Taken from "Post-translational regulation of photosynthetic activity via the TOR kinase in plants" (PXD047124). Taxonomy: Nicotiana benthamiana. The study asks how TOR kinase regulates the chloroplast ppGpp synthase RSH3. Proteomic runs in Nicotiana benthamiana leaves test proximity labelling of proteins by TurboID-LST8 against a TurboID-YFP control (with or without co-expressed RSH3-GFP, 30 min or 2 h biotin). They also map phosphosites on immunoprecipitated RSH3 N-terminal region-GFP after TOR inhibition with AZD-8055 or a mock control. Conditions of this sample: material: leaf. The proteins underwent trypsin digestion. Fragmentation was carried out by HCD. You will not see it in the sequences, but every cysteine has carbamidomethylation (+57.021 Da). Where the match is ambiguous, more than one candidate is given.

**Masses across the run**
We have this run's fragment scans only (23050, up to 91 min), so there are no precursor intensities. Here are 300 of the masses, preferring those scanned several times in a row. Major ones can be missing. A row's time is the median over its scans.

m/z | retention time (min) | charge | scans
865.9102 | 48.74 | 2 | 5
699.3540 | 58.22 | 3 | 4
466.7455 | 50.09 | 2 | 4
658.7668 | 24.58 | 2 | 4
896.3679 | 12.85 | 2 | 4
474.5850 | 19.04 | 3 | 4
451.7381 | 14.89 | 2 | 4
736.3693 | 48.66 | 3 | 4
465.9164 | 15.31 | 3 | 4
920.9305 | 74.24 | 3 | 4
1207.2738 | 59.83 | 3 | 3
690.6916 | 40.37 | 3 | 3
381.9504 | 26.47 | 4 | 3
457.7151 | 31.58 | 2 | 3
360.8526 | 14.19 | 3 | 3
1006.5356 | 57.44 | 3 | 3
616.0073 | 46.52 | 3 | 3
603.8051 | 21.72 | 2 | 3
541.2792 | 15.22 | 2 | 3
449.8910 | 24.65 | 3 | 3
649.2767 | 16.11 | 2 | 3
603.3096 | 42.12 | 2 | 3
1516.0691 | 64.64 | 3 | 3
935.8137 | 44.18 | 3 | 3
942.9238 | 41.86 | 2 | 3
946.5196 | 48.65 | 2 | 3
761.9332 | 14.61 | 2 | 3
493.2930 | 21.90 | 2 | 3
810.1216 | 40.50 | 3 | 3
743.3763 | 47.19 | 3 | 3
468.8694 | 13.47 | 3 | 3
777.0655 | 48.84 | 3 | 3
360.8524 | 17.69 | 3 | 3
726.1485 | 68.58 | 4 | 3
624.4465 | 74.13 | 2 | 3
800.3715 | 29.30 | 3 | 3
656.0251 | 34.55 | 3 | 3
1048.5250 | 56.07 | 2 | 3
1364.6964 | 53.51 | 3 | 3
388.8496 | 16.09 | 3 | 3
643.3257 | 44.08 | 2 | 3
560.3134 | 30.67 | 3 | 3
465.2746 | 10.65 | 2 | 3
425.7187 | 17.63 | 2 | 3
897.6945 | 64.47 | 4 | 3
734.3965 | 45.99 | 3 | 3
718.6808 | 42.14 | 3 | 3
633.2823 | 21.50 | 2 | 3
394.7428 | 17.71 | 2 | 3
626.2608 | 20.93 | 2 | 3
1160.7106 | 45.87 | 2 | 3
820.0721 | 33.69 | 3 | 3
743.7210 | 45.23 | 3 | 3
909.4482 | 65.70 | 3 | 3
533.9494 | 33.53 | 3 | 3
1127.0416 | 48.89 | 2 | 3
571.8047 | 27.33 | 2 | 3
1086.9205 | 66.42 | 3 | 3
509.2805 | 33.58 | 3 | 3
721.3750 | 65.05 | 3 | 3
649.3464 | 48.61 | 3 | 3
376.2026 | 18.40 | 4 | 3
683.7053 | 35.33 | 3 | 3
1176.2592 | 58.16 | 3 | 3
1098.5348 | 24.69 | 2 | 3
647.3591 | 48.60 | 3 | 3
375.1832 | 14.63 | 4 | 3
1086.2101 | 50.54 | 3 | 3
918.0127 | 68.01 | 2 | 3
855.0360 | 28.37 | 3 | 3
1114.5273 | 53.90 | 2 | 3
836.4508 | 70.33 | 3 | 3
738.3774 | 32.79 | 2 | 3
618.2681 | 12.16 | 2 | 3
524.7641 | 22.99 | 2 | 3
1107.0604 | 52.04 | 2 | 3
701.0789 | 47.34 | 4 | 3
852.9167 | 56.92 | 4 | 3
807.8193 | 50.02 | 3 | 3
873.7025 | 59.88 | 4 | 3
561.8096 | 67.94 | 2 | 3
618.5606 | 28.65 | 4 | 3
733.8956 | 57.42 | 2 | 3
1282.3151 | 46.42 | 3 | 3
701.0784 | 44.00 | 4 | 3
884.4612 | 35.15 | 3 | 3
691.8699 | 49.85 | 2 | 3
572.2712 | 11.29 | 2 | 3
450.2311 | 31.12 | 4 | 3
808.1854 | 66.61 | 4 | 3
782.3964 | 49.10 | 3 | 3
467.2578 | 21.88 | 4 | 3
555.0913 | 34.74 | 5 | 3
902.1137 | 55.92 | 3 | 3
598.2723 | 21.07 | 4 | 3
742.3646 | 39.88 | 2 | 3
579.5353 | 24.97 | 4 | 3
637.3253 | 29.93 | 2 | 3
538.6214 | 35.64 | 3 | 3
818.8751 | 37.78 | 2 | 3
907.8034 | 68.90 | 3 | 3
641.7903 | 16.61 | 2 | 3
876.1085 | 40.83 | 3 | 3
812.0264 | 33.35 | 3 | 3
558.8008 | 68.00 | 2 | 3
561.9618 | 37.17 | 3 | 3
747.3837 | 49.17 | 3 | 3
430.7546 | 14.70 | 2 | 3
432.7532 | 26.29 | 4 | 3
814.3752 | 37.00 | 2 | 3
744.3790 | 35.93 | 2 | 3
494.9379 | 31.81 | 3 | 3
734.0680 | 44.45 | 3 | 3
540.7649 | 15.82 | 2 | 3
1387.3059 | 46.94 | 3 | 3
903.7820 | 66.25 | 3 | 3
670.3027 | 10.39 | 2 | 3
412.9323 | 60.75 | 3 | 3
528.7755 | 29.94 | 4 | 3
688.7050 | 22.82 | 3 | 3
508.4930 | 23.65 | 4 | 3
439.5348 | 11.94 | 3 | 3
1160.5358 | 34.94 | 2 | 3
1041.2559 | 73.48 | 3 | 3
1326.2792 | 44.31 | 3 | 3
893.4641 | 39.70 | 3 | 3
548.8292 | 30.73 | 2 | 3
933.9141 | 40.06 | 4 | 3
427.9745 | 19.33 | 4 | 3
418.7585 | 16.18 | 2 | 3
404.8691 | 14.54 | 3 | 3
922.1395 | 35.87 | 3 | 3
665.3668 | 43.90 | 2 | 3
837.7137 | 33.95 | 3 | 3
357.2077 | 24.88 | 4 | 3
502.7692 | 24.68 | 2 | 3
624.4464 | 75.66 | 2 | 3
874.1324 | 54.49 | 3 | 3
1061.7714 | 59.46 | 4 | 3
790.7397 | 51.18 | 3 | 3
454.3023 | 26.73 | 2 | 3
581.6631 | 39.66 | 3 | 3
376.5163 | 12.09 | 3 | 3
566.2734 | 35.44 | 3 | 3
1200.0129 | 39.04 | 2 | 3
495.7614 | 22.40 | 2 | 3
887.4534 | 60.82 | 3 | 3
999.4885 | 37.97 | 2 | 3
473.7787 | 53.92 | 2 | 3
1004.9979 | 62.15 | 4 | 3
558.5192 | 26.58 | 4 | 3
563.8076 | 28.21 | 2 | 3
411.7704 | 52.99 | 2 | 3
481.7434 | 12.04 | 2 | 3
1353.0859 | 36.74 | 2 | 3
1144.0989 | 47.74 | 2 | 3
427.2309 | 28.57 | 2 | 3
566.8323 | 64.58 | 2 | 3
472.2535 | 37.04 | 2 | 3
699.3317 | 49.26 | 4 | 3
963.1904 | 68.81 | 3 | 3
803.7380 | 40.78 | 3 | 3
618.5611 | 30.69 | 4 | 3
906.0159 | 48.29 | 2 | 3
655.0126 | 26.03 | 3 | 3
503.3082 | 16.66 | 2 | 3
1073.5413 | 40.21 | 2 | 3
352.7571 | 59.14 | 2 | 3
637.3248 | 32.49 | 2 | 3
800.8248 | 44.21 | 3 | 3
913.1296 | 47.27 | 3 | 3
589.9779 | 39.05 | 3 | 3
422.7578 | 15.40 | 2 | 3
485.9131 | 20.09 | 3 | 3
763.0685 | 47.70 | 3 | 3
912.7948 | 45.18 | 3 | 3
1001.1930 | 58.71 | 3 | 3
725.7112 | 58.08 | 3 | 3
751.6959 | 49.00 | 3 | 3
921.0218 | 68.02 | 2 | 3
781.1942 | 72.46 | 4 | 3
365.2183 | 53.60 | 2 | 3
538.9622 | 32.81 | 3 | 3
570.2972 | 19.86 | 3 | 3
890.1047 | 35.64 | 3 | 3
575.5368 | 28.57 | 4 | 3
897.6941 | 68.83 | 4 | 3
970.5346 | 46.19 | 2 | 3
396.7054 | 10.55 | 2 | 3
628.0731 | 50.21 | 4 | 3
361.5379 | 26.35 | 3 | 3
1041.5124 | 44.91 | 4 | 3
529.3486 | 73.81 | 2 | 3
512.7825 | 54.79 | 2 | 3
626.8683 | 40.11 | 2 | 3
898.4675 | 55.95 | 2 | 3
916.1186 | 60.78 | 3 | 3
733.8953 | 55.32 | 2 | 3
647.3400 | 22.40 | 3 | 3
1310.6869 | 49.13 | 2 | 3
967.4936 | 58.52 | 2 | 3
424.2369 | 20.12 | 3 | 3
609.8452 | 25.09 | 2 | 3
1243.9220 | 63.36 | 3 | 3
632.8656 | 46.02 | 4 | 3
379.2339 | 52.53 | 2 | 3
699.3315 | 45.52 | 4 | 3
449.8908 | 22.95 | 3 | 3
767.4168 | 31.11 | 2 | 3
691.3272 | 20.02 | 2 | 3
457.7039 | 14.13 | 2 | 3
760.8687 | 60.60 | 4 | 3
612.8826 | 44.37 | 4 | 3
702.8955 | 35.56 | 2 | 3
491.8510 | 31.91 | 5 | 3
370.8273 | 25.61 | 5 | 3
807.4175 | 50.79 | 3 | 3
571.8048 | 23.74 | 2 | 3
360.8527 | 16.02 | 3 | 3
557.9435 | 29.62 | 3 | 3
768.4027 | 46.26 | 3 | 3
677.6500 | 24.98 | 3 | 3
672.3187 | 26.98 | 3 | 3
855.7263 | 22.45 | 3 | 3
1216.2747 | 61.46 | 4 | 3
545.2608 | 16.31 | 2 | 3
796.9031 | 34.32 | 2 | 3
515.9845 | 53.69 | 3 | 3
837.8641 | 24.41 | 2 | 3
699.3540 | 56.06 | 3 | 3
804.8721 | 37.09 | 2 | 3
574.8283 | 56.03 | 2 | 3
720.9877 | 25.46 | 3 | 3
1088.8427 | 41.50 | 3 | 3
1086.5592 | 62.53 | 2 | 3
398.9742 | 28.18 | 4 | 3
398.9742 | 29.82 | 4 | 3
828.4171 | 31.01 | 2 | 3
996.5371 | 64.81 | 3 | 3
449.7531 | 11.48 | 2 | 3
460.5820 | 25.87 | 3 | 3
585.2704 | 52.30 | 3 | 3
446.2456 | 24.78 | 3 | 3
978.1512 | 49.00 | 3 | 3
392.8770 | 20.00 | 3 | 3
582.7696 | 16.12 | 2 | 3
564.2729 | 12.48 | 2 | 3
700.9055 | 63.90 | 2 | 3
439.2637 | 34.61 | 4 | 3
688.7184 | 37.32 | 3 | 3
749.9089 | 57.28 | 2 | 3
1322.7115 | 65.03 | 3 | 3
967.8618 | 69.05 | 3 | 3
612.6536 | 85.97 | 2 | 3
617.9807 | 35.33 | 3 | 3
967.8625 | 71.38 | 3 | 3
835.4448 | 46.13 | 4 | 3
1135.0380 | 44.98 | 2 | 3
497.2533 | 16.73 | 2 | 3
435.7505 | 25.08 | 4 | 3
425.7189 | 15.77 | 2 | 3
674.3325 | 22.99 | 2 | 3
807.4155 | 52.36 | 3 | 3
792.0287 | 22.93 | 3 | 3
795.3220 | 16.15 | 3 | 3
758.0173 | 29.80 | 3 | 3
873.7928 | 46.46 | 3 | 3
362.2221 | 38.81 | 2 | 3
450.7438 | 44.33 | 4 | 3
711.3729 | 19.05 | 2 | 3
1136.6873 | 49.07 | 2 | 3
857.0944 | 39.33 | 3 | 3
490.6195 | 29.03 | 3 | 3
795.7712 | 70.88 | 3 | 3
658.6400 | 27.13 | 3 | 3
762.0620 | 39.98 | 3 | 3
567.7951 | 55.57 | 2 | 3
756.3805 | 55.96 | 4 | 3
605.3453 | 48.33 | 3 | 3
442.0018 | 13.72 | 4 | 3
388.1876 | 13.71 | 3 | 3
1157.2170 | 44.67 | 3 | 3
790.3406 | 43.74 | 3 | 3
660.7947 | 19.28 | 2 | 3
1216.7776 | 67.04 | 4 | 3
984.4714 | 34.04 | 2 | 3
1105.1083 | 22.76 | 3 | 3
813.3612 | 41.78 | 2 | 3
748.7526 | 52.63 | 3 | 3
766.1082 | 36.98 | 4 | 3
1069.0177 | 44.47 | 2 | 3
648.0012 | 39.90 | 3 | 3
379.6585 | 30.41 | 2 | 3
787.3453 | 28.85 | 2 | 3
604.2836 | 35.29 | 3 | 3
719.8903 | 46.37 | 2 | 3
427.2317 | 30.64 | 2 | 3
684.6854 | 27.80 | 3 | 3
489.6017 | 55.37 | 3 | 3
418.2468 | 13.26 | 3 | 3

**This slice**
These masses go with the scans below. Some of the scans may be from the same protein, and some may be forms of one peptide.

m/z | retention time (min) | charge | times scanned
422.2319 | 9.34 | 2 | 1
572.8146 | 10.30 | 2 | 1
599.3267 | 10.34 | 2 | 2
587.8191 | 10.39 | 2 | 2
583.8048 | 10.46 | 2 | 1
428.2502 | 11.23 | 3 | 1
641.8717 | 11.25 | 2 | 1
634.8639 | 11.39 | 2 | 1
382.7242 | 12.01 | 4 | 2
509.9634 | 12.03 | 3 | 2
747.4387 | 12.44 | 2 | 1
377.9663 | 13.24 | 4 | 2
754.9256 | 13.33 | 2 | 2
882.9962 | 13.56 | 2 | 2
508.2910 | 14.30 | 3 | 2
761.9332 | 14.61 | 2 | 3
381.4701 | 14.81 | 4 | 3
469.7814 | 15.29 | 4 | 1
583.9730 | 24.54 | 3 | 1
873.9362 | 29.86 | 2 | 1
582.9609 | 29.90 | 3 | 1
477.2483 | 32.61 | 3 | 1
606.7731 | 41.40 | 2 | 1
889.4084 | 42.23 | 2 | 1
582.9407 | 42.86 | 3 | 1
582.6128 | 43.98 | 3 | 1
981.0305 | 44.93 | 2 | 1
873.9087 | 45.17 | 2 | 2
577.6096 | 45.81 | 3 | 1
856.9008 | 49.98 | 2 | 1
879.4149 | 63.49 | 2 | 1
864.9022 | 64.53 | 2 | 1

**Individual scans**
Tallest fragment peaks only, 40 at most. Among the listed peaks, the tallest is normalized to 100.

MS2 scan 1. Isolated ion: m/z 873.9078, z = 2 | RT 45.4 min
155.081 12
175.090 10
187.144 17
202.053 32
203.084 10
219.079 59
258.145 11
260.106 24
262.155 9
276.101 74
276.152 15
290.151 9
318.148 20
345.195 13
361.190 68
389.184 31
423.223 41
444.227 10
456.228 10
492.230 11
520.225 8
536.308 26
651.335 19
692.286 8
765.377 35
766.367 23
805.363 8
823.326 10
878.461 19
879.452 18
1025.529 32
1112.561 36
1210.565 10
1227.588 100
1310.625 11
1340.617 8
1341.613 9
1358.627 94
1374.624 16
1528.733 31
Fragment assignments: 276.15 -> y(2) +EK; 423.22 -> y(3) +F; 536.31 -> y(4) +I; 651.34 -> y(5) +D; 765.38 -> y(6) +N; 878.46 -> y(7) +I; 1025.53 -> y(8) +F; 1112.56 -> y(9) +S; 1227.59 -> y(10) +N(+0.98); 1358.63 -> y(11) +M; 1528.73 -> y(13) +GI; 219.08 -> b(2) +AM(+15.99); 276.10 -> b(3) +G; 389.18 -> b(4) +I; 520.23 -> b(5) +M; 258.15 -> y(2)-H2O; 1210.57 -> y(10)-NH3; 1340.62 -> y(11)-H2O; 1341.61 -> y(11)-NH3; 155.08 -> b(2)-CH4SO; 456.23 -> b(5)-CH4SO; 361.19 -> a(4); 492.23 -> a(5); 318.15 -> int M(+15.99)GI
Sequence: AM(+15.99)GIMN(+0.98)SFINDIFEK
Probability: 99%
Competing matches: n/a
From: Histone H2B (H2b, A2IBL2, Nicotiana benthamiana)

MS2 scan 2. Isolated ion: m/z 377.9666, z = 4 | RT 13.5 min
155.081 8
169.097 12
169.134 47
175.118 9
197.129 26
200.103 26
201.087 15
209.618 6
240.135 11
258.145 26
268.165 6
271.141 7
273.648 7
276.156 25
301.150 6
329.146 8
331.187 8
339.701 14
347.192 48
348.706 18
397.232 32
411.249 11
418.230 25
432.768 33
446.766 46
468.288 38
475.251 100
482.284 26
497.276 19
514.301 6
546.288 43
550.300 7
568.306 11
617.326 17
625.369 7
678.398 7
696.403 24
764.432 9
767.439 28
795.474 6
Fragment assignments: 276.16 -> y(2) +EK; 347.19 -> y(3) +A; 418.23 -> y(4) +A; 209.62 -> y(4) 2+; 475.25 -> y(5) +G; 546.29 -> y(6) +A; 273.65 -> y(6) 2+; 617.33 -> y(7) +A; 497.28 -> b(5); 625.37 -> b(6) +K; 696.40 -> b(7) +A; 348.71 -> b(7) 2+; 397.23 -> b(8) 2+ +P; 446.77 -> b(9) 2+ +V; 482.28 -> b(10) 2+ +A; 258.15 -> y(2)-H2O; 240.14 -> b(5)-H2O 2+; 678.40 -> b(7)-H2O; 339.70 -> b(7)-H2O 2+; 169.10 -> int PA; 169.13 -> int PV-CO; 197.13 -> int PV; 200.10 -> int AAG; 201.09 -> int AE; 268.17 -> int APV; 271.14 -> int AAGA; 329.15 -> int GAAE; 568.31 -> int PAAEKA
Sequence: KPAAEKAPVAAGAAEK
Probability: 99%
Competing matches: n/a
From: Histone H2B (H2b, A2IBL2, Nicotiana benthamiana)

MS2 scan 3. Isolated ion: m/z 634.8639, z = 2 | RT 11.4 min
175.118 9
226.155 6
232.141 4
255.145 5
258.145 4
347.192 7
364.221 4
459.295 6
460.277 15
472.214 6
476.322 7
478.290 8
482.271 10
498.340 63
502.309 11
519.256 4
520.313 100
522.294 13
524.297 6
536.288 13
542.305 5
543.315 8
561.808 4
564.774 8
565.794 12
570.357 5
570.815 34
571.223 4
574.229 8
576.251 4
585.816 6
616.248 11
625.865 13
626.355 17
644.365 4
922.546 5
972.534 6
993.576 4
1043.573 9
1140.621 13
Fragment assignments: 347.19 -> y(3) +AEK; 543.32 -> y(5) +PV; 644.37 -> y(6) +T; 972.53 -> y(9) +AEK; 1043.57 -> y(10) +A; 522.29 -> y(10) 2+; 1140.62 -> y(11) +P; 570.82 -> y(11) 2+; 226.16 -> b(2) +KP; 922.55 -> b(9); 993.58 -> b(10) +A; 561.81 -> b(11) 2+ +E; 258.15 -> y(2)-H2O; 625.87 -> p-H2O 2+; 626.36 -> p-NH3 2+
Sequence: KPAAEKTPVAEK
Probability: 99%
Competing matches: n/a
From: a variant or close relative of Histone H2B (H2b, A2IBL2, Nicotiana benthamiana)

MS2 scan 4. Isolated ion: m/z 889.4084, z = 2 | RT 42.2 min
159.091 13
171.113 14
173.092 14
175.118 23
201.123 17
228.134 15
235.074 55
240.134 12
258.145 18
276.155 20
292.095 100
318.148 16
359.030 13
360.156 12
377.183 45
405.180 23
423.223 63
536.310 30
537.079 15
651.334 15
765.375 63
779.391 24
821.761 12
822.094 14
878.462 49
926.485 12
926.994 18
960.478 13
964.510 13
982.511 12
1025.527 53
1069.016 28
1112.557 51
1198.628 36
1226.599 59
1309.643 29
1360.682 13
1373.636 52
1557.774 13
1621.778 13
Relative to scan 1, this peptide measures about 31.00 Da heavier. Shared peaks include that scan's y(2), y(3), y(4), y(5), y(6), y(7), y(8) and y(9).
Fragment assignments: 276.16 -> y(2) +EK; 423.22 -> y(3) +F; 536.31 -> y(4) +I; 651.33 -> y(5) +D; 765.38 -> y(6) +N; 878.46 -> y(7) +I; 1025.53 -> y(8) +F; 1112.56 -> y(9) +S; 1226.60 -> y(10) +N; 1373.64 -> y(11) +M(+15.99); 235.07 -> b(2) +AM(+31.99); 292.10 -> b(3) +G; 405.18 -> b(4) +I; 258.15 -> y(2)-H2O; 1309.64 -> y(11)-CH4SO; 377.18 -> a(4); 171.11 -> int GI; 228.13 -> int IN; 318.15 -> int GIM(+15.99)
Sequence: AM(+31.99)GIM(+15.99)NSFINDIFEK
Probability: 85%
Competing matches: n/a
From: Histone H2B (H2b, A2IBL2, Nicotiana benthamiana)

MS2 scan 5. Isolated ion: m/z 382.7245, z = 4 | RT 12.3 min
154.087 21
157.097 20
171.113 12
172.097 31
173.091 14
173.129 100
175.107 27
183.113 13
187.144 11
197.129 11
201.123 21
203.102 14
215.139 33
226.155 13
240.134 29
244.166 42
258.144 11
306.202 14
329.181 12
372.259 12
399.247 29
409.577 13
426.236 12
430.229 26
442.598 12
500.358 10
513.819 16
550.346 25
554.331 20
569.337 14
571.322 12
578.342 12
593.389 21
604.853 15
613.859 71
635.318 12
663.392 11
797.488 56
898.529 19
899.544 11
Fragment assignments: 244.17 -> y(2) +PK; 372.26 -> y(3) +K; 500.36 -> y(4) +K; 797.49 -> y(7) +PAE; 399.25 -> y(7) 2+; 898.53 -> y(8) +T; 513.82 -> y(9) 2+ +K; 578.34 -> y(10) 2+ +E; 613.86 -> y(11) 2+ +A; 409.58 -> y(11) 3+; 663.39 -> y(12) 2+ +V; 442.60 -> y(12) 3+; 203.10 -> b(2) +TT; 226.16 -> y(2)-H2O; 306.20 -> y(5)-H2O 2+; 569.34 -> y(10)-H2O 2+; 604.85 -> y(11)-H2O 2+; 175.11 -> a(2); 171.11 -> int VA; 173.13 -> int TV-CO; 183.11 -> int TV-H2O; 201.12 -> int TV; 240.13 -> int EK-H2O; 258.14 -> int EK; 329.18 -> int AEK; 426.24 -> int PAEK; 430.23 -> int AEKT; 554.33 -> int PAEKK
Sequence: TTVAEKTPAEKKPK
Probability: 99%
Competing matches: n/a
From: a variant or close relative of Histone H2B (H2b, A2IBL2, Nicotiana benthamiana)

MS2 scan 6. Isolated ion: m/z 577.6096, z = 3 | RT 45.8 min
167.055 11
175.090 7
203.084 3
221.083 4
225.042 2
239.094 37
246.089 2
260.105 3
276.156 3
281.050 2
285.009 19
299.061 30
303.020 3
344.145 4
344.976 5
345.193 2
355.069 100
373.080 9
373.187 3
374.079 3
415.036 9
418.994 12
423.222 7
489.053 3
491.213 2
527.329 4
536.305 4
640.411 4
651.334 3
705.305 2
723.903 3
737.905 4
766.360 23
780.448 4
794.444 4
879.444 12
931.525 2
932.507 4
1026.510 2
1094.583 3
Against scan 1, the neutral mass is about 15.99 Da lighter. Shared peaks include scan 1's y(2), y(3), y(4) and y(5). Moved by the same mass: that scan's b(2) to 203.08, b(3) to 260.11, b(4) to 373.19.
Fragment assignments: 276.16 -> y(2) +EK; 423.22 -> y(3) +F; 536.31 -> y(4) +I; 651.33 -> y(5) +D; 766.36 -> y(6) +N(+0.98); 879.44 -> y(7) +I; 1026.51 -> y(8) +F; 203.08 -> b(2) +AM; 260.11 -> b(3) +G; 373.19 -> b(4) +I; 705.31 -> b(7) +MNS; 175.09 -> a(2); 345.19 -> a(4)
Sequence: AMGIMNSFIN(+0.98)DIFEK
Probability: 99%
Competing matches: n/a
From: Histone H2B (H2b, A2IBL2, Nicotiana benthamiana)

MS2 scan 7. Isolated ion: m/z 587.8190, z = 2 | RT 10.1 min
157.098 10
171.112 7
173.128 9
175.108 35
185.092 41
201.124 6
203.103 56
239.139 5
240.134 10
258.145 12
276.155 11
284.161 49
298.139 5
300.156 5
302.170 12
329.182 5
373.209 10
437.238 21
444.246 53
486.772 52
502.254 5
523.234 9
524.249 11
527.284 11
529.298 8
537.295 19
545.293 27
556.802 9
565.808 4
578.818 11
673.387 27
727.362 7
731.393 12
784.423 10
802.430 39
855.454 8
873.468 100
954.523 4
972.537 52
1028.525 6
Relative to scan 5, the neutral mass is about 353.25 Da lighter. Shared peaks include that scan's b(2). Shifted by that mass, divided by the ion's charge: scan 5's y(7) to 444.25 (y(4) here), y(8) to 545.29 (y(5) here), y(11) 2+ to 437.24 (y(8) 2+ here), y(12) 2+ to 486.77 (y(9) 2+ here).
Fragment assignments: 276.16 -> y(2) +EK; 444.25 -> y(4) +PA; 545.29 -> y(5) +T; 673.39 -> y(6) +K; 802.43 -> y(7) +E; 873.47 -> y(8) +A; 437.24 -> y(8) 2+; 972.54 -> y(9) +V; 486.77 -> y(9) 2+; 537.30 -> y(10) 2+ +T; 203.10 -> b(2) +TT; 302.17 -> b(3) +V; 373.21 -> b(4) +A; 502.25 -> b(5) +E; 731.39 -> b(7) +KT; 1028.53 -> b(10) +PAE; 258.15 -> y(2)-H2O; 329.18 -> y(3)-H2O; 527.28 -> y(5)-H2O; 784.42 -> y(7)-H2O; 855.45 -> y(8)-H2O; 954.52 -> y(9)-H2O; 185.09 -> b(2)-H2O; 284.16 -> b(3)-H2O; 175.11 -> a(2); 578.82 -> p-H2O 2+; 171.11 -> int VA; 173.13 -> int TV-CO; 201.12 -> int TV; 298.14 -> int PAE; 300.16 -> int VAE
Sequence: TTVAEKTPAEK
Probability: 99%
Competing matches: n/a
From: a variant or close relative of Histone H2B (H2b, A2IBL2, Nicotiana benthamiana)

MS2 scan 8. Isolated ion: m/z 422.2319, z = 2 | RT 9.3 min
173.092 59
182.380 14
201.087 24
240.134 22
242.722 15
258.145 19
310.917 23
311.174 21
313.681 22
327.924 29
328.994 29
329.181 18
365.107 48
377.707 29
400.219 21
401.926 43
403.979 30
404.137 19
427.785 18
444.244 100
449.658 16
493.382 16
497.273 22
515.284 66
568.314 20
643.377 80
Fragment assignments: 444.24 -> y(4); 515.28 -> y(5) +A; 258.15 -> y(5) 2+; 643.38 -> y(6) +K; 201.09 -> b(2) +AE; 329.18 -> b(3) +K; 400.22 -> b(4) +A; 497.27 -> b(5) +P; 568.31 -> b(6) +A; 313.68 -> y(6)-NH3 2+; 377.71 -> y(7)-H2O 2+; 311.17 -> b(3)-H2O; 240.13 -> b(5)-H2O 2+; 173.09 -> a(2)
Sequence: AEKAPAEK
Probability: 98%
Competing matches: n/a
From: a variant or close relative of Histone H2B (H2b, A2IBL2, Nicotiana benthamiana)

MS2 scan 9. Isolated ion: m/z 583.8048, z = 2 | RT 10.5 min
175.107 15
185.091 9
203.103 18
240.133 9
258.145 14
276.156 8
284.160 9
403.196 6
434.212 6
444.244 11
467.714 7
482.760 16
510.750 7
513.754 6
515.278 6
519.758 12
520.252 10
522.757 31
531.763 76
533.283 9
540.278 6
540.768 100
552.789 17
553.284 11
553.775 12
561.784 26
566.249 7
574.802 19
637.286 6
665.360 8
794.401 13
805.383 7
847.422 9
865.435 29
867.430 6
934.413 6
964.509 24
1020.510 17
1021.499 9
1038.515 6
Compared with scan 8, the neutral mass is about 323.15 Da heavier. Shared peaks include that scan's y(4), y(5) and y(5) 2+.
Fragment assignments: 276.16 -> y(2) +EK; 444.24 -> y(4) +PA; 515.28 -> y(5) +A; 258.15 -> y(5) 2+; 794.40 -> y(7) +E(+21.98)K; 865.44 -> y(8) +A; 964.51 -> y(9) +V; 482.76 -> y(9) 2+; 533.28 -> y(10) 2+ +T; 203.10 -> b(2) +TT; 1020.51 -> b(10); 510.75 -> b(10) 2+; 847.42 -> y(8)-H2O; 185.09 -> b(2)-H2O; 284.16 -> b(3)-H2O; 175.11 -> a(2); 574.80 -> p-H2O 2+; 240.13 -> int APA
Sequence: TTVAEKAPAEK with a sodium ion in place of a proton (+21.982 Da) (unlocalised)
Probability: 90%
Competing matches: n/a
From: a variant or close relative of Histone H2B (H2b, A2IBL2, Nicotiana benthamiana)

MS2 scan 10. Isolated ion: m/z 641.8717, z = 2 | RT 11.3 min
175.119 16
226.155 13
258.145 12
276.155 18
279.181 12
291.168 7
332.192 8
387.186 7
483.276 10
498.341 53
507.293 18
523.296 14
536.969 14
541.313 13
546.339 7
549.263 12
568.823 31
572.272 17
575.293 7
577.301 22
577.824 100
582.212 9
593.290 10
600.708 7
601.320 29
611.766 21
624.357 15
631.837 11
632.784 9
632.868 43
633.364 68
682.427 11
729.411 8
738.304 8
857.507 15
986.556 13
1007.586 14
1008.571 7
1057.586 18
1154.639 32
Fragment assignments: 276.16 -> y(2) +EK; 601.32 -> y(5) +PVE; 729.41 -> y(6) +K; 857.51 -> y(7) +K; 986.56 -> y(8) +E; 1057.59 -> y(9) +A; 1154.64 -> y(10) +P; 577.82 -> y(10) 2+; 226.16 -> b(2) +KP; 682.43 -> b(6); 1007.59 -> b(9) +PVE; 568.82 -> b(10) 2+ +E; 258.15 -> y(2)-H2O; 387.19 -> y(3)-H2O; 279.18 -> b(3)-H2O; 632.87 -> p-H2O 2+; 633.36 -> p-NH3 2+
Sequence: KPAEKKPVEEK
Probability: 99%
Competing matches: n/a
From: a variant or close relative of Histone H2B (H2b, A2IBL2, Nicotiana benthamiana)

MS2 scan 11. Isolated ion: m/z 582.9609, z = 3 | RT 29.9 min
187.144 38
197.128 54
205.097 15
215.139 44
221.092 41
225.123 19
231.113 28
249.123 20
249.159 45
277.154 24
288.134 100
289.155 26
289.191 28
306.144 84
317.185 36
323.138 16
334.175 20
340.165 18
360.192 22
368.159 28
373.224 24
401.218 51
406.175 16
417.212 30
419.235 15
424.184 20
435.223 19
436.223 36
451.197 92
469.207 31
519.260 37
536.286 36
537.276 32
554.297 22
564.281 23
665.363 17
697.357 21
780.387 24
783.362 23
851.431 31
Fragment assignments: 665.36 -> y(5); 780.39 -> y(6) +D; 851.43 -> y(7) +A; 697.36 -> y(12) 2+; 225.12 -> b(2) +(-17.03)-QL; 783.36 -> b(7); 417.21 -> y(7)-H2O 2+; 197.13 -> a(2)
Sequence: (-17.03)-QLEDGRTLADYNIQK
Probability: 45%
Competing matches: (-17.03)-QLEDGRTIADYNIQK (confidence 45%)
From: Polyubiquitin (UBI11, P0CG85, Nicotiana sylvestris) (or a close relative)

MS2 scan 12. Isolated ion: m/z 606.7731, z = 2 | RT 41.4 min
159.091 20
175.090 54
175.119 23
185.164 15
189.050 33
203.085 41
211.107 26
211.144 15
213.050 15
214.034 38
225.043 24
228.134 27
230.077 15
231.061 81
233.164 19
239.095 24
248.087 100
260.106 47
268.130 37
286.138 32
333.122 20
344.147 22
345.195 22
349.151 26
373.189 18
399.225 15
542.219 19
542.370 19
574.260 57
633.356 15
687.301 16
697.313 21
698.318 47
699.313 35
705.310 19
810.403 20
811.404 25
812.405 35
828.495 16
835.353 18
Against scan 6, this peptide measures about 518.28 Da lighter. Shared peaks include scan 6's b(2), b(3), b(4) and b(7). Moved by the same mass: scan 6's y(6) to 248.09 (y(2) here).
Fragment assignments: 248.09 -> y(2) +ND; 203.09 -> b(2) +AM; 260.11 -> b(3) +G; 373.19 -> b(4) +I; 705.31 -> b(7) +MNS; 230.08 -> y(2)-H2O; 231.06 -> y(2)-NH3; 344.15 -> y(3)-NH3; 687.30 -> b(7)-H2O; 835.35 -> b(8)-NH3; 175.09 -> a(2); 345.20 -> a(4); 333.12 -> int MNS; 349.15 -> int NSF
Sequence: AMGIMNSFIND
Probability: 99%
Competing matches: n/a
From: Histone H2B (H2b, A2IBL2, Nicotiana benthamiana)

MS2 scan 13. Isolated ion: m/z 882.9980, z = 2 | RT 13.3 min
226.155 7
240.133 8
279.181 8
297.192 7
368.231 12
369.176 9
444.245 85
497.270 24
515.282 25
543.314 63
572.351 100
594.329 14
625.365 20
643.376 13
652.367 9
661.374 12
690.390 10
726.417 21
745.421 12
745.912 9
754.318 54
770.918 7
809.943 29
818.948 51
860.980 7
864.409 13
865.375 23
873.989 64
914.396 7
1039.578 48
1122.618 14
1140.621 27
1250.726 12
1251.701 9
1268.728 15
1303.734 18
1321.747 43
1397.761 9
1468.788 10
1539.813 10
Relative to scan 3, the neutral mass is about 496.27 Da heavier. The peaks in common include scan 3's b(2). Shifted by that mass, divided by the ion's charge: scan 3's b(11) 2+ to 809.94 (b(16) 2+ here), y(5) to 1039.58 (y(10) here), y(6) to 1140.62 (y(11) here), y(9) to 1468.79 (y(14) here), y(11) 2+ to 818.95 (y(16) 2+ here).
Fragment assignments: 444.25 -> y(4); 515.28 -> y(5) +A; 643.38 -> y(6) +K; 1039.58 -> y(10); 1140.62 -> y(11) +T; 1268.73 -> y(12) +K; 1397.76 -> y(13) +E; 1468.79 -> y(14) +A; 818.95 -> y(16) 2+ +PA; 226.16 -> b(2) +KP; 297.19 -> b(3) +A; 368.23 -> b(4) +A; 497.27 -> b(5) +E; 625.37 -> b(6) +K; 726.42 -> b(7) +T; 1122.62 -> b(11); 1321.75 -> b(13) +KA; 661.37 -> b(13) 2+; 745.42 -> b(15) 2+ +PA; 809.94 -> b(16) 2+ +E; 1251.70 -> y(12)-NH3; 279.18 -> b(3)-H2O; 1303.73 -> b(13)-H2O; 652.37 -> b(13)-H2O 2+; 873.99 -> p-H2O 2+; 240.13 -> int PAA; 369.18 -> int PAAE
Sequence: KPAAEKTPVAEKAPAEK
Probability: 99%
Competing matches: n/a
From: a variant or close relative of Histone H2B (H2b, A2IBL2, Nicotiana benthamiana)

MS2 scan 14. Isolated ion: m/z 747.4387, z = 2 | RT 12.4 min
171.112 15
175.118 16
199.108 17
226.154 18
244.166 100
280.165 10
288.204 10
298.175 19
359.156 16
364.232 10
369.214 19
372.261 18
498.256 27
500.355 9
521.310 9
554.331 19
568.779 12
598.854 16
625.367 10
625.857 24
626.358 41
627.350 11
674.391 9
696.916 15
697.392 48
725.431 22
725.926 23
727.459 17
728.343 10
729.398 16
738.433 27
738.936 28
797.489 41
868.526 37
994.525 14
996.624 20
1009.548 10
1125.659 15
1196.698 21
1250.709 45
Fragment assignments: 244.17 -> y(2) +PK; 372.26 -> y(3) +K; 500.36 -> y(4) +K; 797.49 -> y(7) +PAE; 868.53 -> y(8) +A; 996.62 -> y(9) +K; 1125.66 -> y(10) +E; 1196.70 -> y(11) +A; 598.85 -> y(11) 2+; 696.92 -> y(13) 2+ +PV; 199.11 -> b(2) +TP; 298.18 -> b(3) +V; 369.21 -> b(4) +A; 498.26 -> b(5) +E; 626.36 -> b(6) +K; 697.39 -> b(7) +A; 994.53 -> b(10) +PAE; 1250.71 -> b(12) +KK; 625.86 -> b(12) 2+; 674.39 -> b(13) 2+ +P; 226.15 -> y(2)-H2O; 554.33 -> y(10)-H2O 2+; 280.17 -> b(3)-H2O; 171.11 -> a(2); 738.43 -> p-H2O 2+; 738.94 -> p-H2O 2+ M+1
Sequence: TPVAEKAPAEKKPK
Probability: 99%
Competing matches: n/a
From: a variant or close relative of Histone H2B (H2b, A2IBL2, Nicotiana benthamiana)

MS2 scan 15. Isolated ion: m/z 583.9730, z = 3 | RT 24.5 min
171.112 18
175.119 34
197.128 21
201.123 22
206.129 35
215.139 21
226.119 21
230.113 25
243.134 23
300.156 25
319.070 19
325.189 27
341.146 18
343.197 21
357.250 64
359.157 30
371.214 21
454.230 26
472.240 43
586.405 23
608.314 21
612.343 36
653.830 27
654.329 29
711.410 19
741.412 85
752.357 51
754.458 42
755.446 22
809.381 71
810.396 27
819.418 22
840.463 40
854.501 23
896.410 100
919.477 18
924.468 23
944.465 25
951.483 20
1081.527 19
Fragment assignments: 608.31 -> y(5); 752.36 -> y(7) +GS; 809.38 -> y(8) +G; 896.41 -> y(9) +S; 171.11 -> b(2) +LG; 300.16 -> b(3) +E; 741.41 -> b(7); 371.21 -> b(7) 2+; 854.50 -> b(8) +I; 810.40 -> y(16)-NH3 2+
Sequence: LGELKEAISGGSTQTMK
Probability: 90%
Competing matches: n/a
From: Stromal 70 kDa heat shock-related protein, chloroplastic (LOC104225008, A0A1U7W8V2, Nicotiana sylvestris)

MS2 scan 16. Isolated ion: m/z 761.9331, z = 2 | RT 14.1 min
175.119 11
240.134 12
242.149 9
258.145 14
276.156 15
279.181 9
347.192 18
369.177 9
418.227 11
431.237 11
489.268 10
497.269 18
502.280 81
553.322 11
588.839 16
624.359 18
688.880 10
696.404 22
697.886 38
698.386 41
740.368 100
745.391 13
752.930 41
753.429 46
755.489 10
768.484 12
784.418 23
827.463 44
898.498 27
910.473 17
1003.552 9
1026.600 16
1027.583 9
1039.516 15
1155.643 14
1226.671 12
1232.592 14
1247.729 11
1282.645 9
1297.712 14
Fragment assignments: no assignments
Sequence: no confident match

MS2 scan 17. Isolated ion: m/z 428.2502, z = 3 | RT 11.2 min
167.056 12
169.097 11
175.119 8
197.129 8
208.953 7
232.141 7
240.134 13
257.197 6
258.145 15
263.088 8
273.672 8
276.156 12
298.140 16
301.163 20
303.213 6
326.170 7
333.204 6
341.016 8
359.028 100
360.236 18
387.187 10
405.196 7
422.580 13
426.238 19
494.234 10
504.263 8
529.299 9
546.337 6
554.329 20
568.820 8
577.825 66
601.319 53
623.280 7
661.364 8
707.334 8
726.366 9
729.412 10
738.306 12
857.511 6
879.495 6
Same neutral mass as scan 10, at another charge and at about the same time. Shared peaks include that scan's b(10) 2+, y(2), y(5), y(6), y(7) and y(10) 2+.
Fragment assignments: 276.16 -> y(2) +EK; 405.20 -> y(3) +E; 504.26 -> y(4) +V; 601.32 -> y(5) +P; 301.16 -> y(5) 2+; 729.41 -> y(6) +K; 857.51 -> y(7) +K; 529.30 -> y(9) 2+ +AE; 577.83 -> y(10) 2+ +P; 426.24 -> b(4); 554.33 -> b(5) +K; 568.82 -> b(10) 2+; 258.15 -> y(2)-H2O; 387.19 -> y(3)-H2O; 333.20 -> b(6)-NH3 2+; 422.58 -> p-NH3 3+; 169.10 -> int PA; 197.13 -> int PV; 257.20 -> int KK; 298.14 -> int PAE; 326.17 -> int PVE
Sequence: KPAEKKPVEEK
Probability: 99%
Competing matches: n/a
From: a variant or close relative of Histone H2B (H2b, A2IBL2, Nicotiana benthamiana)

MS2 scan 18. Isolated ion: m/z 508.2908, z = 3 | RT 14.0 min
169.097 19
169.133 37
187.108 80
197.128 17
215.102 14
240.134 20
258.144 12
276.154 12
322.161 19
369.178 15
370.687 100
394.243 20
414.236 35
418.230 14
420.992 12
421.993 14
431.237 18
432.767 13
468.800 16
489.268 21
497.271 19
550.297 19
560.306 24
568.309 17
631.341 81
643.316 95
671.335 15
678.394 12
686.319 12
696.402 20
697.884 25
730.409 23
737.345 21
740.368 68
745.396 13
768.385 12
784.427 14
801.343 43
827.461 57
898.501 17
Fragment assignments: no assignments
Sequence: none found

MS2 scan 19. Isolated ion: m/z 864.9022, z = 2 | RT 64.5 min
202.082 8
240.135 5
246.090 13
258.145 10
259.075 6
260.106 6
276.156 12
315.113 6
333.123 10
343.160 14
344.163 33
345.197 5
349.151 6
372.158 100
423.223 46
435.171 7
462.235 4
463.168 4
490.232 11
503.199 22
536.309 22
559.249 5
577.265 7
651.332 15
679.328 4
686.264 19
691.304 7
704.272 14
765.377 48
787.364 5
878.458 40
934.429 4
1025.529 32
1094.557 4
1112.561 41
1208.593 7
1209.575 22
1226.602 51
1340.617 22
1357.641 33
Fragment assignments: no assignments
Sequence: none found

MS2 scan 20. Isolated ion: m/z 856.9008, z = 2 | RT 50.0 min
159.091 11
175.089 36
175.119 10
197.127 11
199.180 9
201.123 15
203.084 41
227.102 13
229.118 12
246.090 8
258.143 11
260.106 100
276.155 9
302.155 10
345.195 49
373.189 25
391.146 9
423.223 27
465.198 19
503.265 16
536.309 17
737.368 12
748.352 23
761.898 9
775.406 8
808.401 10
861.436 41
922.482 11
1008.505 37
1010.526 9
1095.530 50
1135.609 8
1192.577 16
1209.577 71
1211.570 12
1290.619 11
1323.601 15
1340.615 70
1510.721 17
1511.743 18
Against scan 6, the neutral mass is about 18.02 Da lighter. Recurring here: that scan's b(2), b(3), b(4), y(2), y(3) and y(4). Moved by the same mass: scan 6's y(6) to 748.35, y(7) to 861.44, y(8) to 1008.51.
Fragment assignments: 276.16 -> y(2) +EK; 423.22 -> y(3) +F; 536.31 -> y(4) +I; 748.35 -> y(6) +N(-17.03)D; 861.44 -> y(7) +I; 1008.51 -> y(8) +F; 1095.53 -> y(9) +S; 1209.58 -> y(10) +N; 1340.62 -> y(11) +M; 1510.72 -> y(13) +GI; 203.08 -> b(2) +AM; 260.11 -> b(3) +G; 373.19 -> b(4) +I; 258.14 -> y(2)-H2O; 1323.60 -> y(11)-NH3; 175.09 -> a(2); 345.20 -> a(4); 201.12 -> int DI-CO; 229.12 -> int DI; 246.09 -> int MN; 302.16 -> int MGI
Sequence: AMGIMNSFIN(-17.03)DIFEK
Probability: 75%
Competing matches: n/a
From: Histone H2B (H2b, A2IBL2, Nicotiana benthamiana), if the peptide is right

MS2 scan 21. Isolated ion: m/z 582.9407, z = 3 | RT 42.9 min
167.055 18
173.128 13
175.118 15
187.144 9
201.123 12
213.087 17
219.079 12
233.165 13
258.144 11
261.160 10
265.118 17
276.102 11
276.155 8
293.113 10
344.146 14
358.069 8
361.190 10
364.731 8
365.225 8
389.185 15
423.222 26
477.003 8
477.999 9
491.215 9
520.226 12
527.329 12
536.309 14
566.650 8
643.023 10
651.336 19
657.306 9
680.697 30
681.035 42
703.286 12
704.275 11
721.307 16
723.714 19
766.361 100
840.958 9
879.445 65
The same neutral mass as scan 1, at another charge, but 3 min earlier. A modification may sit on another residue here, which would move the fragments between the two sites. The peaks in common include scan 1's b(2), b(3), b(4), b(5), y(2), y(3), y(4) and y(5).
Fragment assignments: 276.16 -> y(2) +EK; 423.22 -> y(3) +F; 536.31 -> y(4) +I; 651.34 -> y(5) +D; 766.36 -> y(6) +N(+0.98); 879.45 -> y(7) +I; 219.08 -> b(2) +AM(+15.99); 276.10 -> b(3) +G; 389.19 -> b(4) +I; 520.23 -> b(5) +M; 721.31 -> b(7) +NS; 258.14 -> y(2)-H2O; 657.31 -> b(7)-CH4SO; 703.29 -> b(7)-H2O; 704.28 -> b(7)-NH3; 361.19 -> a(4); 233.17 -> int FI-CO; 261.16 -> int FI; 344.15 -> int IN(+0.98)D; 491.22 -> int FIN(+0.98)D
Sequence: AM(+15.99)GIMNSFIN(+0.98)DIFEK
Probability: 99%
Competing matches: n/a
From: Histone H2B (H2b, A2IBL2, Nicotiana benthamiana)

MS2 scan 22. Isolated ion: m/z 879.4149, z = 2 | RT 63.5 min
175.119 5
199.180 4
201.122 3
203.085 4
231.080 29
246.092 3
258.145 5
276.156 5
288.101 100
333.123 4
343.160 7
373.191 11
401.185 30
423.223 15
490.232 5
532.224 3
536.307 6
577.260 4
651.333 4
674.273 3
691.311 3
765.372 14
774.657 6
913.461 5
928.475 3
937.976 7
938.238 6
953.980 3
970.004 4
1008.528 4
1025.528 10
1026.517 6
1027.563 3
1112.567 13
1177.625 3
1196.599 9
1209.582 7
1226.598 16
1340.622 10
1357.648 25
Against scan 6, the neutral mass is about 27.01 Da heavier. Shared peaks include scan 6's y(2), y(3), y(4) and y(5).
Fragment assignments: 276.16 -> y(2) +EK; 423.22 -> y(3) +F; 536.31 -> y(4) +I; 651.33 -> y(5) +D; 765.37 -> y(6) +N; 1025.53 -> y(8) +FI; 1112.57 -> y(9) +S; 1226.60 -> y(10) +N; 1357.65 -> y(11) +M; 231.08 -> b(2) +(+27.99)-AM; 288.10 -> b(3) +G; 401.19 -> b(4) +I; 532.22 -> b(5) +M; 258.15 -> y(2)-H2O; 1209.58 -> y(10)-NH3; 1340.62 -> y(11)-NH3; 203.09 -> a(2); 373.19 -> a(4); 246.09 -> int MN; 333.12 -> int MNS; 343.16 -> int IND; 490.23 -> int FIND
Sequence: (+27.99)-AMGIMNSFINDIFEK
Probability: 85%
Competing matches: n/a
From: Histone H2B (H2b, A2IBL2, Nicotiana benthamiana)

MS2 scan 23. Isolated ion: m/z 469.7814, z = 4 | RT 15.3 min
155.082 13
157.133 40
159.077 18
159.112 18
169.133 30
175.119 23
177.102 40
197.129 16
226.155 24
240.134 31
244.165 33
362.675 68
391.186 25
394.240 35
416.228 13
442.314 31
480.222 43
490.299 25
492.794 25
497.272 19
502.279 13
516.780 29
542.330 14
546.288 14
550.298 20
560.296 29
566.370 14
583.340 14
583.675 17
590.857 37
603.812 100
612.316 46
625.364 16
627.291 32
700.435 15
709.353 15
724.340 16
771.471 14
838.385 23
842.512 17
Fragment assignments: no assignments
Sequence: no confident match

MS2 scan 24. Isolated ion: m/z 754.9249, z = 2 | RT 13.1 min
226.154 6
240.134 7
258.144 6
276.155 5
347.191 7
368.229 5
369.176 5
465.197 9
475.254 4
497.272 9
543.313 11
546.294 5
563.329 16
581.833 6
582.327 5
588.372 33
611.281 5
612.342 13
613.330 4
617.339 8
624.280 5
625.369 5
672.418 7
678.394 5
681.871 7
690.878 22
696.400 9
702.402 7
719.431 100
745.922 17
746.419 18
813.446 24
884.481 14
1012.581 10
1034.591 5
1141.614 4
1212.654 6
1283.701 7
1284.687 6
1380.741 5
The same neutral mass as scan 2, in a different charge state and at about the same time. Recurring here: that scan's b(5), b(6), b(7), y(2), y(3), y(5) and y(6).
Fragment assignments: 276.16 -> y(2) +EK; 347.19 -> y(3) +A; 475.25 -> y(5) +GA; 546.29 -> y(6) +A; 813.45 -> y(9) +PVA; 884.48 -> y(10) +A; 1012.58 -> y(11) +K; 1141.61 -> y(12) +E; 1212.65 -> y(13) +A; 1283.70 -> y(14) +A; 1380.74 -> y(15) +P; 690.88 -> y(15) 2+; 226.15 -> b(2) +KP; 368.23 -> b(4) +AA; 497.27 -> b(5) +E; 625.37 -> b(6) +K; 696.40 -> b(7) +A; 1034.59 -> b(11); 581.83 -> b(13) 2+ +GA; 617.34 -> b(14) 2+ +A; 681.87 -> b(15) 2+ +E; 258.14 -> y(2)-H2O; 678.39 -> b(7)-H2O; 745.92 -> p-H2O 2+; 746.42 -> p-NH3 2+; 240.13 -> int PAA; 369.18 -> int PAAE
Sequence: KPAAEKAPVAAGAAEK
Probability: 99%
Competing matches: n/a
From: Histone H2B (H2b, A2IBL2, Nicotiana benthamiana)

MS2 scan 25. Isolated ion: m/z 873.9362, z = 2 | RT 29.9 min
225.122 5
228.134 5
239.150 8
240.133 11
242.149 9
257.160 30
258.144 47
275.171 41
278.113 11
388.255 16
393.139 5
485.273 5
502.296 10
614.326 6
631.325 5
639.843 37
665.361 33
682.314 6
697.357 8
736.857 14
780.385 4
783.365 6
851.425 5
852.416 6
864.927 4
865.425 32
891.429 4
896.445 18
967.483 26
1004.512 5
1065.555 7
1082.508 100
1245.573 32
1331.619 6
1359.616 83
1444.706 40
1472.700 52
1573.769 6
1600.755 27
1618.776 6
Fragment assignments: 275.17 -> y(2) +QK; 388.26 -> y(3) +I; 502.30 -> y(4) +N; 665.36 -> y(5) +Y; 780.39 -> y(6) +D; 851.43 -> y(7) +A; 1065.56 -> y(9) +TL; 639.84 -> y(11) 2+ +GR; 697.36 -> y(12) 2+ +D; 225.12 -> b(2) +(-17.03)-QL; 682.31 -> b(6); 783.37 -> b(7) +T; 896.45 -> b(8) +L; 967.48 -> b(9) +A; 1082.51 -> b(10) +D; 1245.57 -> b(11) +Y; 1359.62 -> b(12) +N; 1472.70 -> b(13) +I; 736.86 -> b(13) 2+; 1600.76 -> b(14) +Q; 257.16 -> y(2)-H2O; 258.14 -> y(2)-NH3; 485.27 -> y(4)-NH3; 631.33 -> y(11)-NH3 2+; 1331.62 -> a(12); 1444.71 -> a(13); 864.93 -> p-H2O 2+; 865.43 -> p-NH3 2+; 228.13 -> int NI; 242.15 -> int IQ; 278.11 -> int YN; 393.14 -> int DYN
Sequence: (-17.03)-QLEDGRTLADYNIQK
Probability: 50%
Competing matches: (-17.03)-QLEDGRTIADYNIQK (confidence 50%)
From: Polyubiquitin (UBI11, P0CG85, Nicotiana sylvestris) (or a close relative)

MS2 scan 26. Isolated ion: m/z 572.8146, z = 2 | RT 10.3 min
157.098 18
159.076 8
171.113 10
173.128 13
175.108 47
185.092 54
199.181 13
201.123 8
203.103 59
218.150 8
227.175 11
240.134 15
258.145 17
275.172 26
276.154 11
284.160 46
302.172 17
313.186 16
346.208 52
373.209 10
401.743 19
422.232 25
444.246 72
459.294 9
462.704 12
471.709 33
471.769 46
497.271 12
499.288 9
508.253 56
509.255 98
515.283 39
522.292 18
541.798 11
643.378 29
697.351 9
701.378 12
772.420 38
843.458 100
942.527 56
Against scan 9, this peptide measures about 21.98 Da lighter. The peaks in common include that scan's b(2), y(2), y(4), y(5) and y(5) 2+. Moved by the same mass, divided by the ion's charge: that scan's y(7) to 772.42, y(8) to 843.46, y(9) to 942.53, y(9) 2+ to 471.77, y(10) 2+ to 522.29.
Fragment assignments: 276.15 -> y(2) +EK; 444.25 -> y(4) +PA; 515.28 -> y(5) +A; 258.15 -> y(5) 2+; 643.38 -> y(6) +K; 772.42 -> y(7) +E; 843.46 -> y(8) +A; 422.23 -> y(8) 2+; 942.53 -> y(9) +V; 471.77 -> y(9) 2+; 522.29 -> y(10) 2+ +T; 203.10 -> b(2) +TT; 302.17 -> b(3) +V; 373.21 -> b(4) +A; 701.38 -> b(7) +EKA; 497.27 -> y(5)-H2O; 313.19 -> y(6)-H2O 2+; 185.09 -> b(2)-H2O; 284.16 -> b(3)-H2O; 175.11 -> a(2); 171.11 -> int VA; 173.13 -> int TV-CO; 201.12 -> int TV; 240.13 -> int APA
Sequence: TTVAEKAPAEK
Probability: 99%
Competing matches: n/a
From: a variant or close relative of Histone H2B (H2b, A2IBL2, Nicotiana benthamiana)

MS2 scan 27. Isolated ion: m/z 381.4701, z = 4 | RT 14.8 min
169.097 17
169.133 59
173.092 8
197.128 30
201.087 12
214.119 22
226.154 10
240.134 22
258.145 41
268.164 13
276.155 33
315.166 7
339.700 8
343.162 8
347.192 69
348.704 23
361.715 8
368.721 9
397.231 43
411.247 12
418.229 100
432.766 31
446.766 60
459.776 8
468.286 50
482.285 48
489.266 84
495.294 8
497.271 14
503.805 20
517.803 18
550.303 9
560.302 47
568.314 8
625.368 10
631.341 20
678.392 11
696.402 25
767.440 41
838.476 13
Fragment assignments: no assignments
Sequence: none found

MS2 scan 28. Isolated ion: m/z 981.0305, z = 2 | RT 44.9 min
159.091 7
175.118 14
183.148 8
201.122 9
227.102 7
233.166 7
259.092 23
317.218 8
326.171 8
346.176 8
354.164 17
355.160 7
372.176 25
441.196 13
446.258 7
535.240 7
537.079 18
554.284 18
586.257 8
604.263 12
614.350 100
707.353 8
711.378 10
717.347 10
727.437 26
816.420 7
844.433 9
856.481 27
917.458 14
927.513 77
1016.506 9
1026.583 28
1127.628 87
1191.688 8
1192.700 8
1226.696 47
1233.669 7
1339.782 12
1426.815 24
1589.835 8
Fragment assignments: 317.22 -> y(3) +GLK; 446.26 -> y(4) +E; 614.35 -> y(6) +PA; 727.44 -> y(7) +I; 856.48 -> y(8) +E; 927.51 -> y(9) +A; 1026.58 -> y(10) +V; 1127.63 -> y(11) +T; 1226.70 -> y(12) +V; 1339.78 -> y(13) +L; 1426.82 -> y(14) +S; 259.09 -> b(2) +EE; 372.18 -> b(3) +L; 535.24 -> b(4) +Y; 354.16 -> b(3)-H2O; 604.26 -> b(5)-H2O; 717.35 -> b(6)-H2O; 816.42 -> b(7)-H2O; 917.46 -> b(8)-H2O; 201.12 -> int SL; 355.16 -> int PAEG
Sequence: EELYSLVTVAEIPAEGLK
Probability: 99%
Competing matches: n/a
From: 60S ribosomal protein L31 (LOC104221653, A0A1U7WA03, Nicotiana sylvestris)

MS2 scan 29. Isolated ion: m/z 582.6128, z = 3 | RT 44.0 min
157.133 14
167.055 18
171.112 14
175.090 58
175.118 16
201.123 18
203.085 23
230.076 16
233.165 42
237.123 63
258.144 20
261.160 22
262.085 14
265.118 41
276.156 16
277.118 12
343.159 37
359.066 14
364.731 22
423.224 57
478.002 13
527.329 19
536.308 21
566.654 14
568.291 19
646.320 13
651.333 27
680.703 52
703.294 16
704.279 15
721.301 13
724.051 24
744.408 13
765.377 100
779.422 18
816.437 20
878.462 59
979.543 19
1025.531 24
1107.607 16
Against scan 21, the neutral mass is about 0.98 Da lighter. The peaks in common include scan 21's b(7), y(2), y(3), y(4) and y(5). Shifted by that mass: that scan's y(6) to 765.38, y(7) to 878.46.
Fragment assignments: 276.16 -> y(2) +EK; 423.22 -> y(3) +F; 536.31 -> y(4) +I; 651.33 -> y(5) +D; 765.38 -> y(6) +N; 878.46 -> y(7) +I; 1025.53 -> y(8) +F; 203.09 -> b(2) +AM; 721.30 -> b(7); 258.14 -> y(2)-H2O; 703.29 -> b(7)-H2O; 704.28 -> b(7)-NH3; 175.09 -> a(2); 171.11 -> int GI; 230.08 -> int ND; 233.17 -> int FI-CO; 261.16 -> int FI; 262.09 -> int M(+15.99)N; 277.12 -> int FE; 343.16 -> int IND
Sequence: AMGIM(+15.99)NSFINDIFEK
Probability: 95%
Competing matches: n/a
From: Histone H2B (H2b, A2IBL2, Nicotiana benthamiana)

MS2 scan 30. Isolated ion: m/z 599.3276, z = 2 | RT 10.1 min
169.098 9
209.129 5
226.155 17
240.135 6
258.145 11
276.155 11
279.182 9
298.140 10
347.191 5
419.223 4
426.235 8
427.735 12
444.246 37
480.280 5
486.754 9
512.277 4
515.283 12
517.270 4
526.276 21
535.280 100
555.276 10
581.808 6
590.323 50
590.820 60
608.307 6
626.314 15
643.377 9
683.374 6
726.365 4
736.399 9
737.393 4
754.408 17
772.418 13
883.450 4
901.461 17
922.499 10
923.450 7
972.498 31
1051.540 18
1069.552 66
Fragment assignments: 276.16 -> y(2) +EK; 347.19 -> y(3) +A; 444.25 -> y(4) +P; 515.28 -> y(5) +A; 258.15 -> y(5) 2+; 643.38 -> y(6) +K; 772.42 -> y(7) +E; 901.46 -> y(8) +E; 972.50 -> y(9) +A; 486.75 -> y(9) 2+; 1069.55 -> y(10) +P; 535.28 -> y(10) 2+; 226.16 -> b(2) +KP; 426.24 -> b(4) +AE; 555.28 -> b(5) +E; 683.37 -> b(6) +K; 754.41 -> b(7) +A; 922.50 -> b(9) +PA; 1051.54 -> b(10) +E; 526.28 -> b(10) 2+; 883.45 -> y(8)-H2O; 209.13 -> b(2)-NH3; 279.18 -> b(3)-H2O; 736.40 -> b(7)-H2O; 517.27 -> b(10)-H2O 2+; 590.32 -> p-H2O 2+; 590.82 -> p-NH3 2+; 169.10 -> int PA; 240.14 -> int APA; 298.14 -> int PAE; 626.31 -> int PAEEKA
Sequence: KPAEEKAPAEK
Probability: 99%
Competing matches: n/a
From: a variant or close relative of Histone H2B (H2b, A2IBL2, Nicotiana benthamiana)

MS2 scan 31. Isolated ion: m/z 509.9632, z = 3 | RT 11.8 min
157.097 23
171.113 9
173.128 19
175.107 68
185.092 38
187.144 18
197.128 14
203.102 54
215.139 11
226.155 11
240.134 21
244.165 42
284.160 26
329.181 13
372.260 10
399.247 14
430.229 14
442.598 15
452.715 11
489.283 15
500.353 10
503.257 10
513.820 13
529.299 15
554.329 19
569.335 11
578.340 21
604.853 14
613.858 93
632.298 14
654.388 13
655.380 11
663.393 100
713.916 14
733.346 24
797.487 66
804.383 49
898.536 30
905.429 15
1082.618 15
The same neutral mass as scan 5, at another charge. Recurring here: that scan's y(7), y(7) 2+, y(8), y(9) 2+, y(10) 2+, y(11) 2+, y(12) 2+ and y(12) 3+.
Fragment assignments: 244.17 -> y(2) +PK; 372.26 -> y(3) +K; 500.35 -> y(4) +K; 797.49 -> y(7) +PAE; 399.25 -> y(7) 2+; 898.54 -> y(8) +T; 513.82 -> y(9) 2+ +K; 578.34 -> y(10) 2+ +E; 613.86 -> y(11) 2+ +A; 663.39 -> y(12) 2+ +V; 442.60 -> y(12) 3+; 713.92 -> y(13) 2+ +T; 203.10 -> b(2) +TT; 226.16 -> y(2)-H2O; 569.34 -> y(10)-H2O 2+; 604.85 -> y(11)-H2O 2+; 654.39 -> y(12)-H2O 2+; 185.09 -> b(2)-H2O; 284.16 -> b(3)-H2O; 175.11 -> a(2); 171.11 -> int VA; 329.18 -> int AEK; 430.23 -> int AEKT; 554.33 -> int PAEKK
Sequence: TTVAEKTPAEKKPK
Probability: 99%
Competing matches: n/a
From: a variant or close relative of Histone H2B (H2b, A2IBL2, Nicotiana benthamiana)

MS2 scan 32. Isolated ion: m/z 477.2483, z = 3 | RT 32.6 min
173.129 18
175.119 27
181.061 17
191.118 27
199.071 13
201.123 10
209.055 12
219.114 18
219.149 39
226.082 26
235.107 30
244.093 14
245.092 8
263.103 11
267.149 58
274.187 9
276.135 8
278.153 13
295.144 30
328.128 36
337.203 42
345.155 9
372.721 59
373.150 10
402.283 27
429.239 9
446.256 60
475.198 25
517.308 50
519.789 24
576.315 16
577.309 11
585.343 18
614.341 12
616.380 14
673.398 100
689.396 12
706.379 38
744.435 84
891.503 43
Fragment assignments: 175.12 -> y(1) +R; 274.19 -> y(2) +V; 402.28 -> y(3) +K; 517.31 -> y(4) +D; 616.38 -> y(5) +V; 673.40 -> y(6) +G; 337.20 -> y(6) 2+; 744.44 -> y(7) +A; 372.72 -> y(7) 2+; 891.50 -> y(8) +F; 446.26 -> y(8) 2+; 519.79 -> y(9) 2+ +F; 244.09 -> b(2) +EN; 226.08 -> b(2)-H2O; 373.15 -> b(3)-H2O; 191.12 -> int FA-CO; 219.11 -> int FA; 267.15 -> int FF-CO; 276.14 -> int FAG; 295.14 -> int FF
Sequence: ENFFFAGVDKVR picked at isotope +1
Probability: 99%
Competing matches: n/a
From: 3-hydroxyacyl-[acyl-carrier-protein] dehydratase (LOC104211388, A0A1U7VA73, Nicotiana sylvestris)

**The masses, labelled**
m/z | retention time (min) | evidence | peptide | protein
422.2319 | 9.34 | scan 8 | AEKAPAEK | a variant or close relative of H2b
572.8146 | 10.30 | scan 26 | TTVAEKAPAEK | a variant or close relative of H2b
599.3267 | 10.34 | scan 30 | KPAEEKAPAEK | a variant or close relative of H2b
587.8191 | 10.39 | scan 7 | TTVAEKTPAEK | a variant or close relative of H2b
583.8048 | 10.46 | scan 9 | TTVAEKAPAEK with a sodium ion in place of a proton (+21.982 Da) (unlocalised) | a variant or close relative of H2b
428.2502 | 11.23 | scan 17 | KPAEKKPVEEK | a variant or close relative of H2b
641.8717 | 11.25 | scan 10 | KPAEKKPVEEK | a variant or close relative of H2b
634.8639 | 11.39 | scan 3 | KPAAEKTPVAEK | a variant or close relative of H2b
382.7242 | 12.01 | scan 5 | TTVAEKTPAEKKPK | a variant or close relative of H2b
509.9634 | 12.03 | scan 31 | TTVAEKTPAEKKPK | a variant or close relative of H2b
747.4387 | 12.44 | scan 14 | TPVAEKAPAEKKPK | a variant or close relative of H2b
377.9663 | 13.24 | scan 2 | KPAAEKAPVAAGAAEK | H2b
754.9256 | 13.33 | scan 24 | KPAAEKAPVAAGAAEK | H2b
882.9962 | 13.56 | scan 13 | KPAAEKTPVAEKAPAEK | a variant or close relative of H2b
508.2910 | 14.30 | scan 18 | unassigned | -
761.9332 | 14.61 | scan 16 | unassigned | -
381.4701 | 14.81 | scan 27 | unassigned | -
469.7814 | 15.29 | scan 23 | unassigned | -
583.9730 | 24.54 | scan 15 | LGELKEAISGGSTQTMK | Stromal 70 kDa heat shock-related protein, chloroplastic (A0A1U7W8V2)
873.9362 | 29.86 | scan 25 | (-17.03)-QLEDGRTLADYNIQK (I or L uncertain) | UBI11 (or a close relative)
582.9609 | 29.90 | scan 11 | (-17.03)-QLEDGRTLADYNIQK (I or L uncertain) | UBI11 (or a close relative)
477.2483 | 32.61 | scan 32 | ENFFFAGVDKVR picked at isotope +1 | 3-hydroxyacyl-[acyl-carrier-protein] dehydratase (A0A1U7VA73)
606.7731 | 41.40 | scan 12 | AMGIMNSFIND | H2b
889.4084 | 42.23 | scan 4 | AM(+31.99)GIM(+15.99)NSFINDIFEK | H2b
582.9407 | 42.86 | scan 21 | AM(+15.99)GIMNSFIN(+0.98)DIFEK | H2b
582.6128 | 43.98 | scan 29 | AMGIM(+15.99)NSFINDIFEK | H2b
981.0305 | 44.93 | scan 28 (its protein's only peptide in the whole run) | EELYSLVTVAEIPAEGLK | 60S ribosomal protein L31 (A0A1U7WA03) (rests on one peptide)
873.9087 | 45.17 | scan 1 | AM(+15.99)GIMN(+0.98)SFINDIFEK | H2b
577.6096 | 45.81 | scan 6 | AMGIMNSFIN(+0.98)DIFEK | H2b
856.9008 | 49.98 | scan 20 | AMGIMNSFIN(-17.03)DIFEK (uncertain) | H2b, if the peptide is right
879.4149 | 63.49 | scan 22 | (+27.99)-AMGIMNSFINDIFEK | H2b
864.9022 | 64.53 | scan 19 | unassigned | -

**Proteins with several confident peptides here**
- Scans 1, 2, 3, 4, 5, 6, 7, 8, 9, 10, 12, 13, 14, 17, 21, 22, 24, 26, 29, 30 and 31: 12 peptides of Histone H2B (H2b, A2IBL2, Nicotiana benthamiana) or of its close relatives. Scan 20 may belong here too.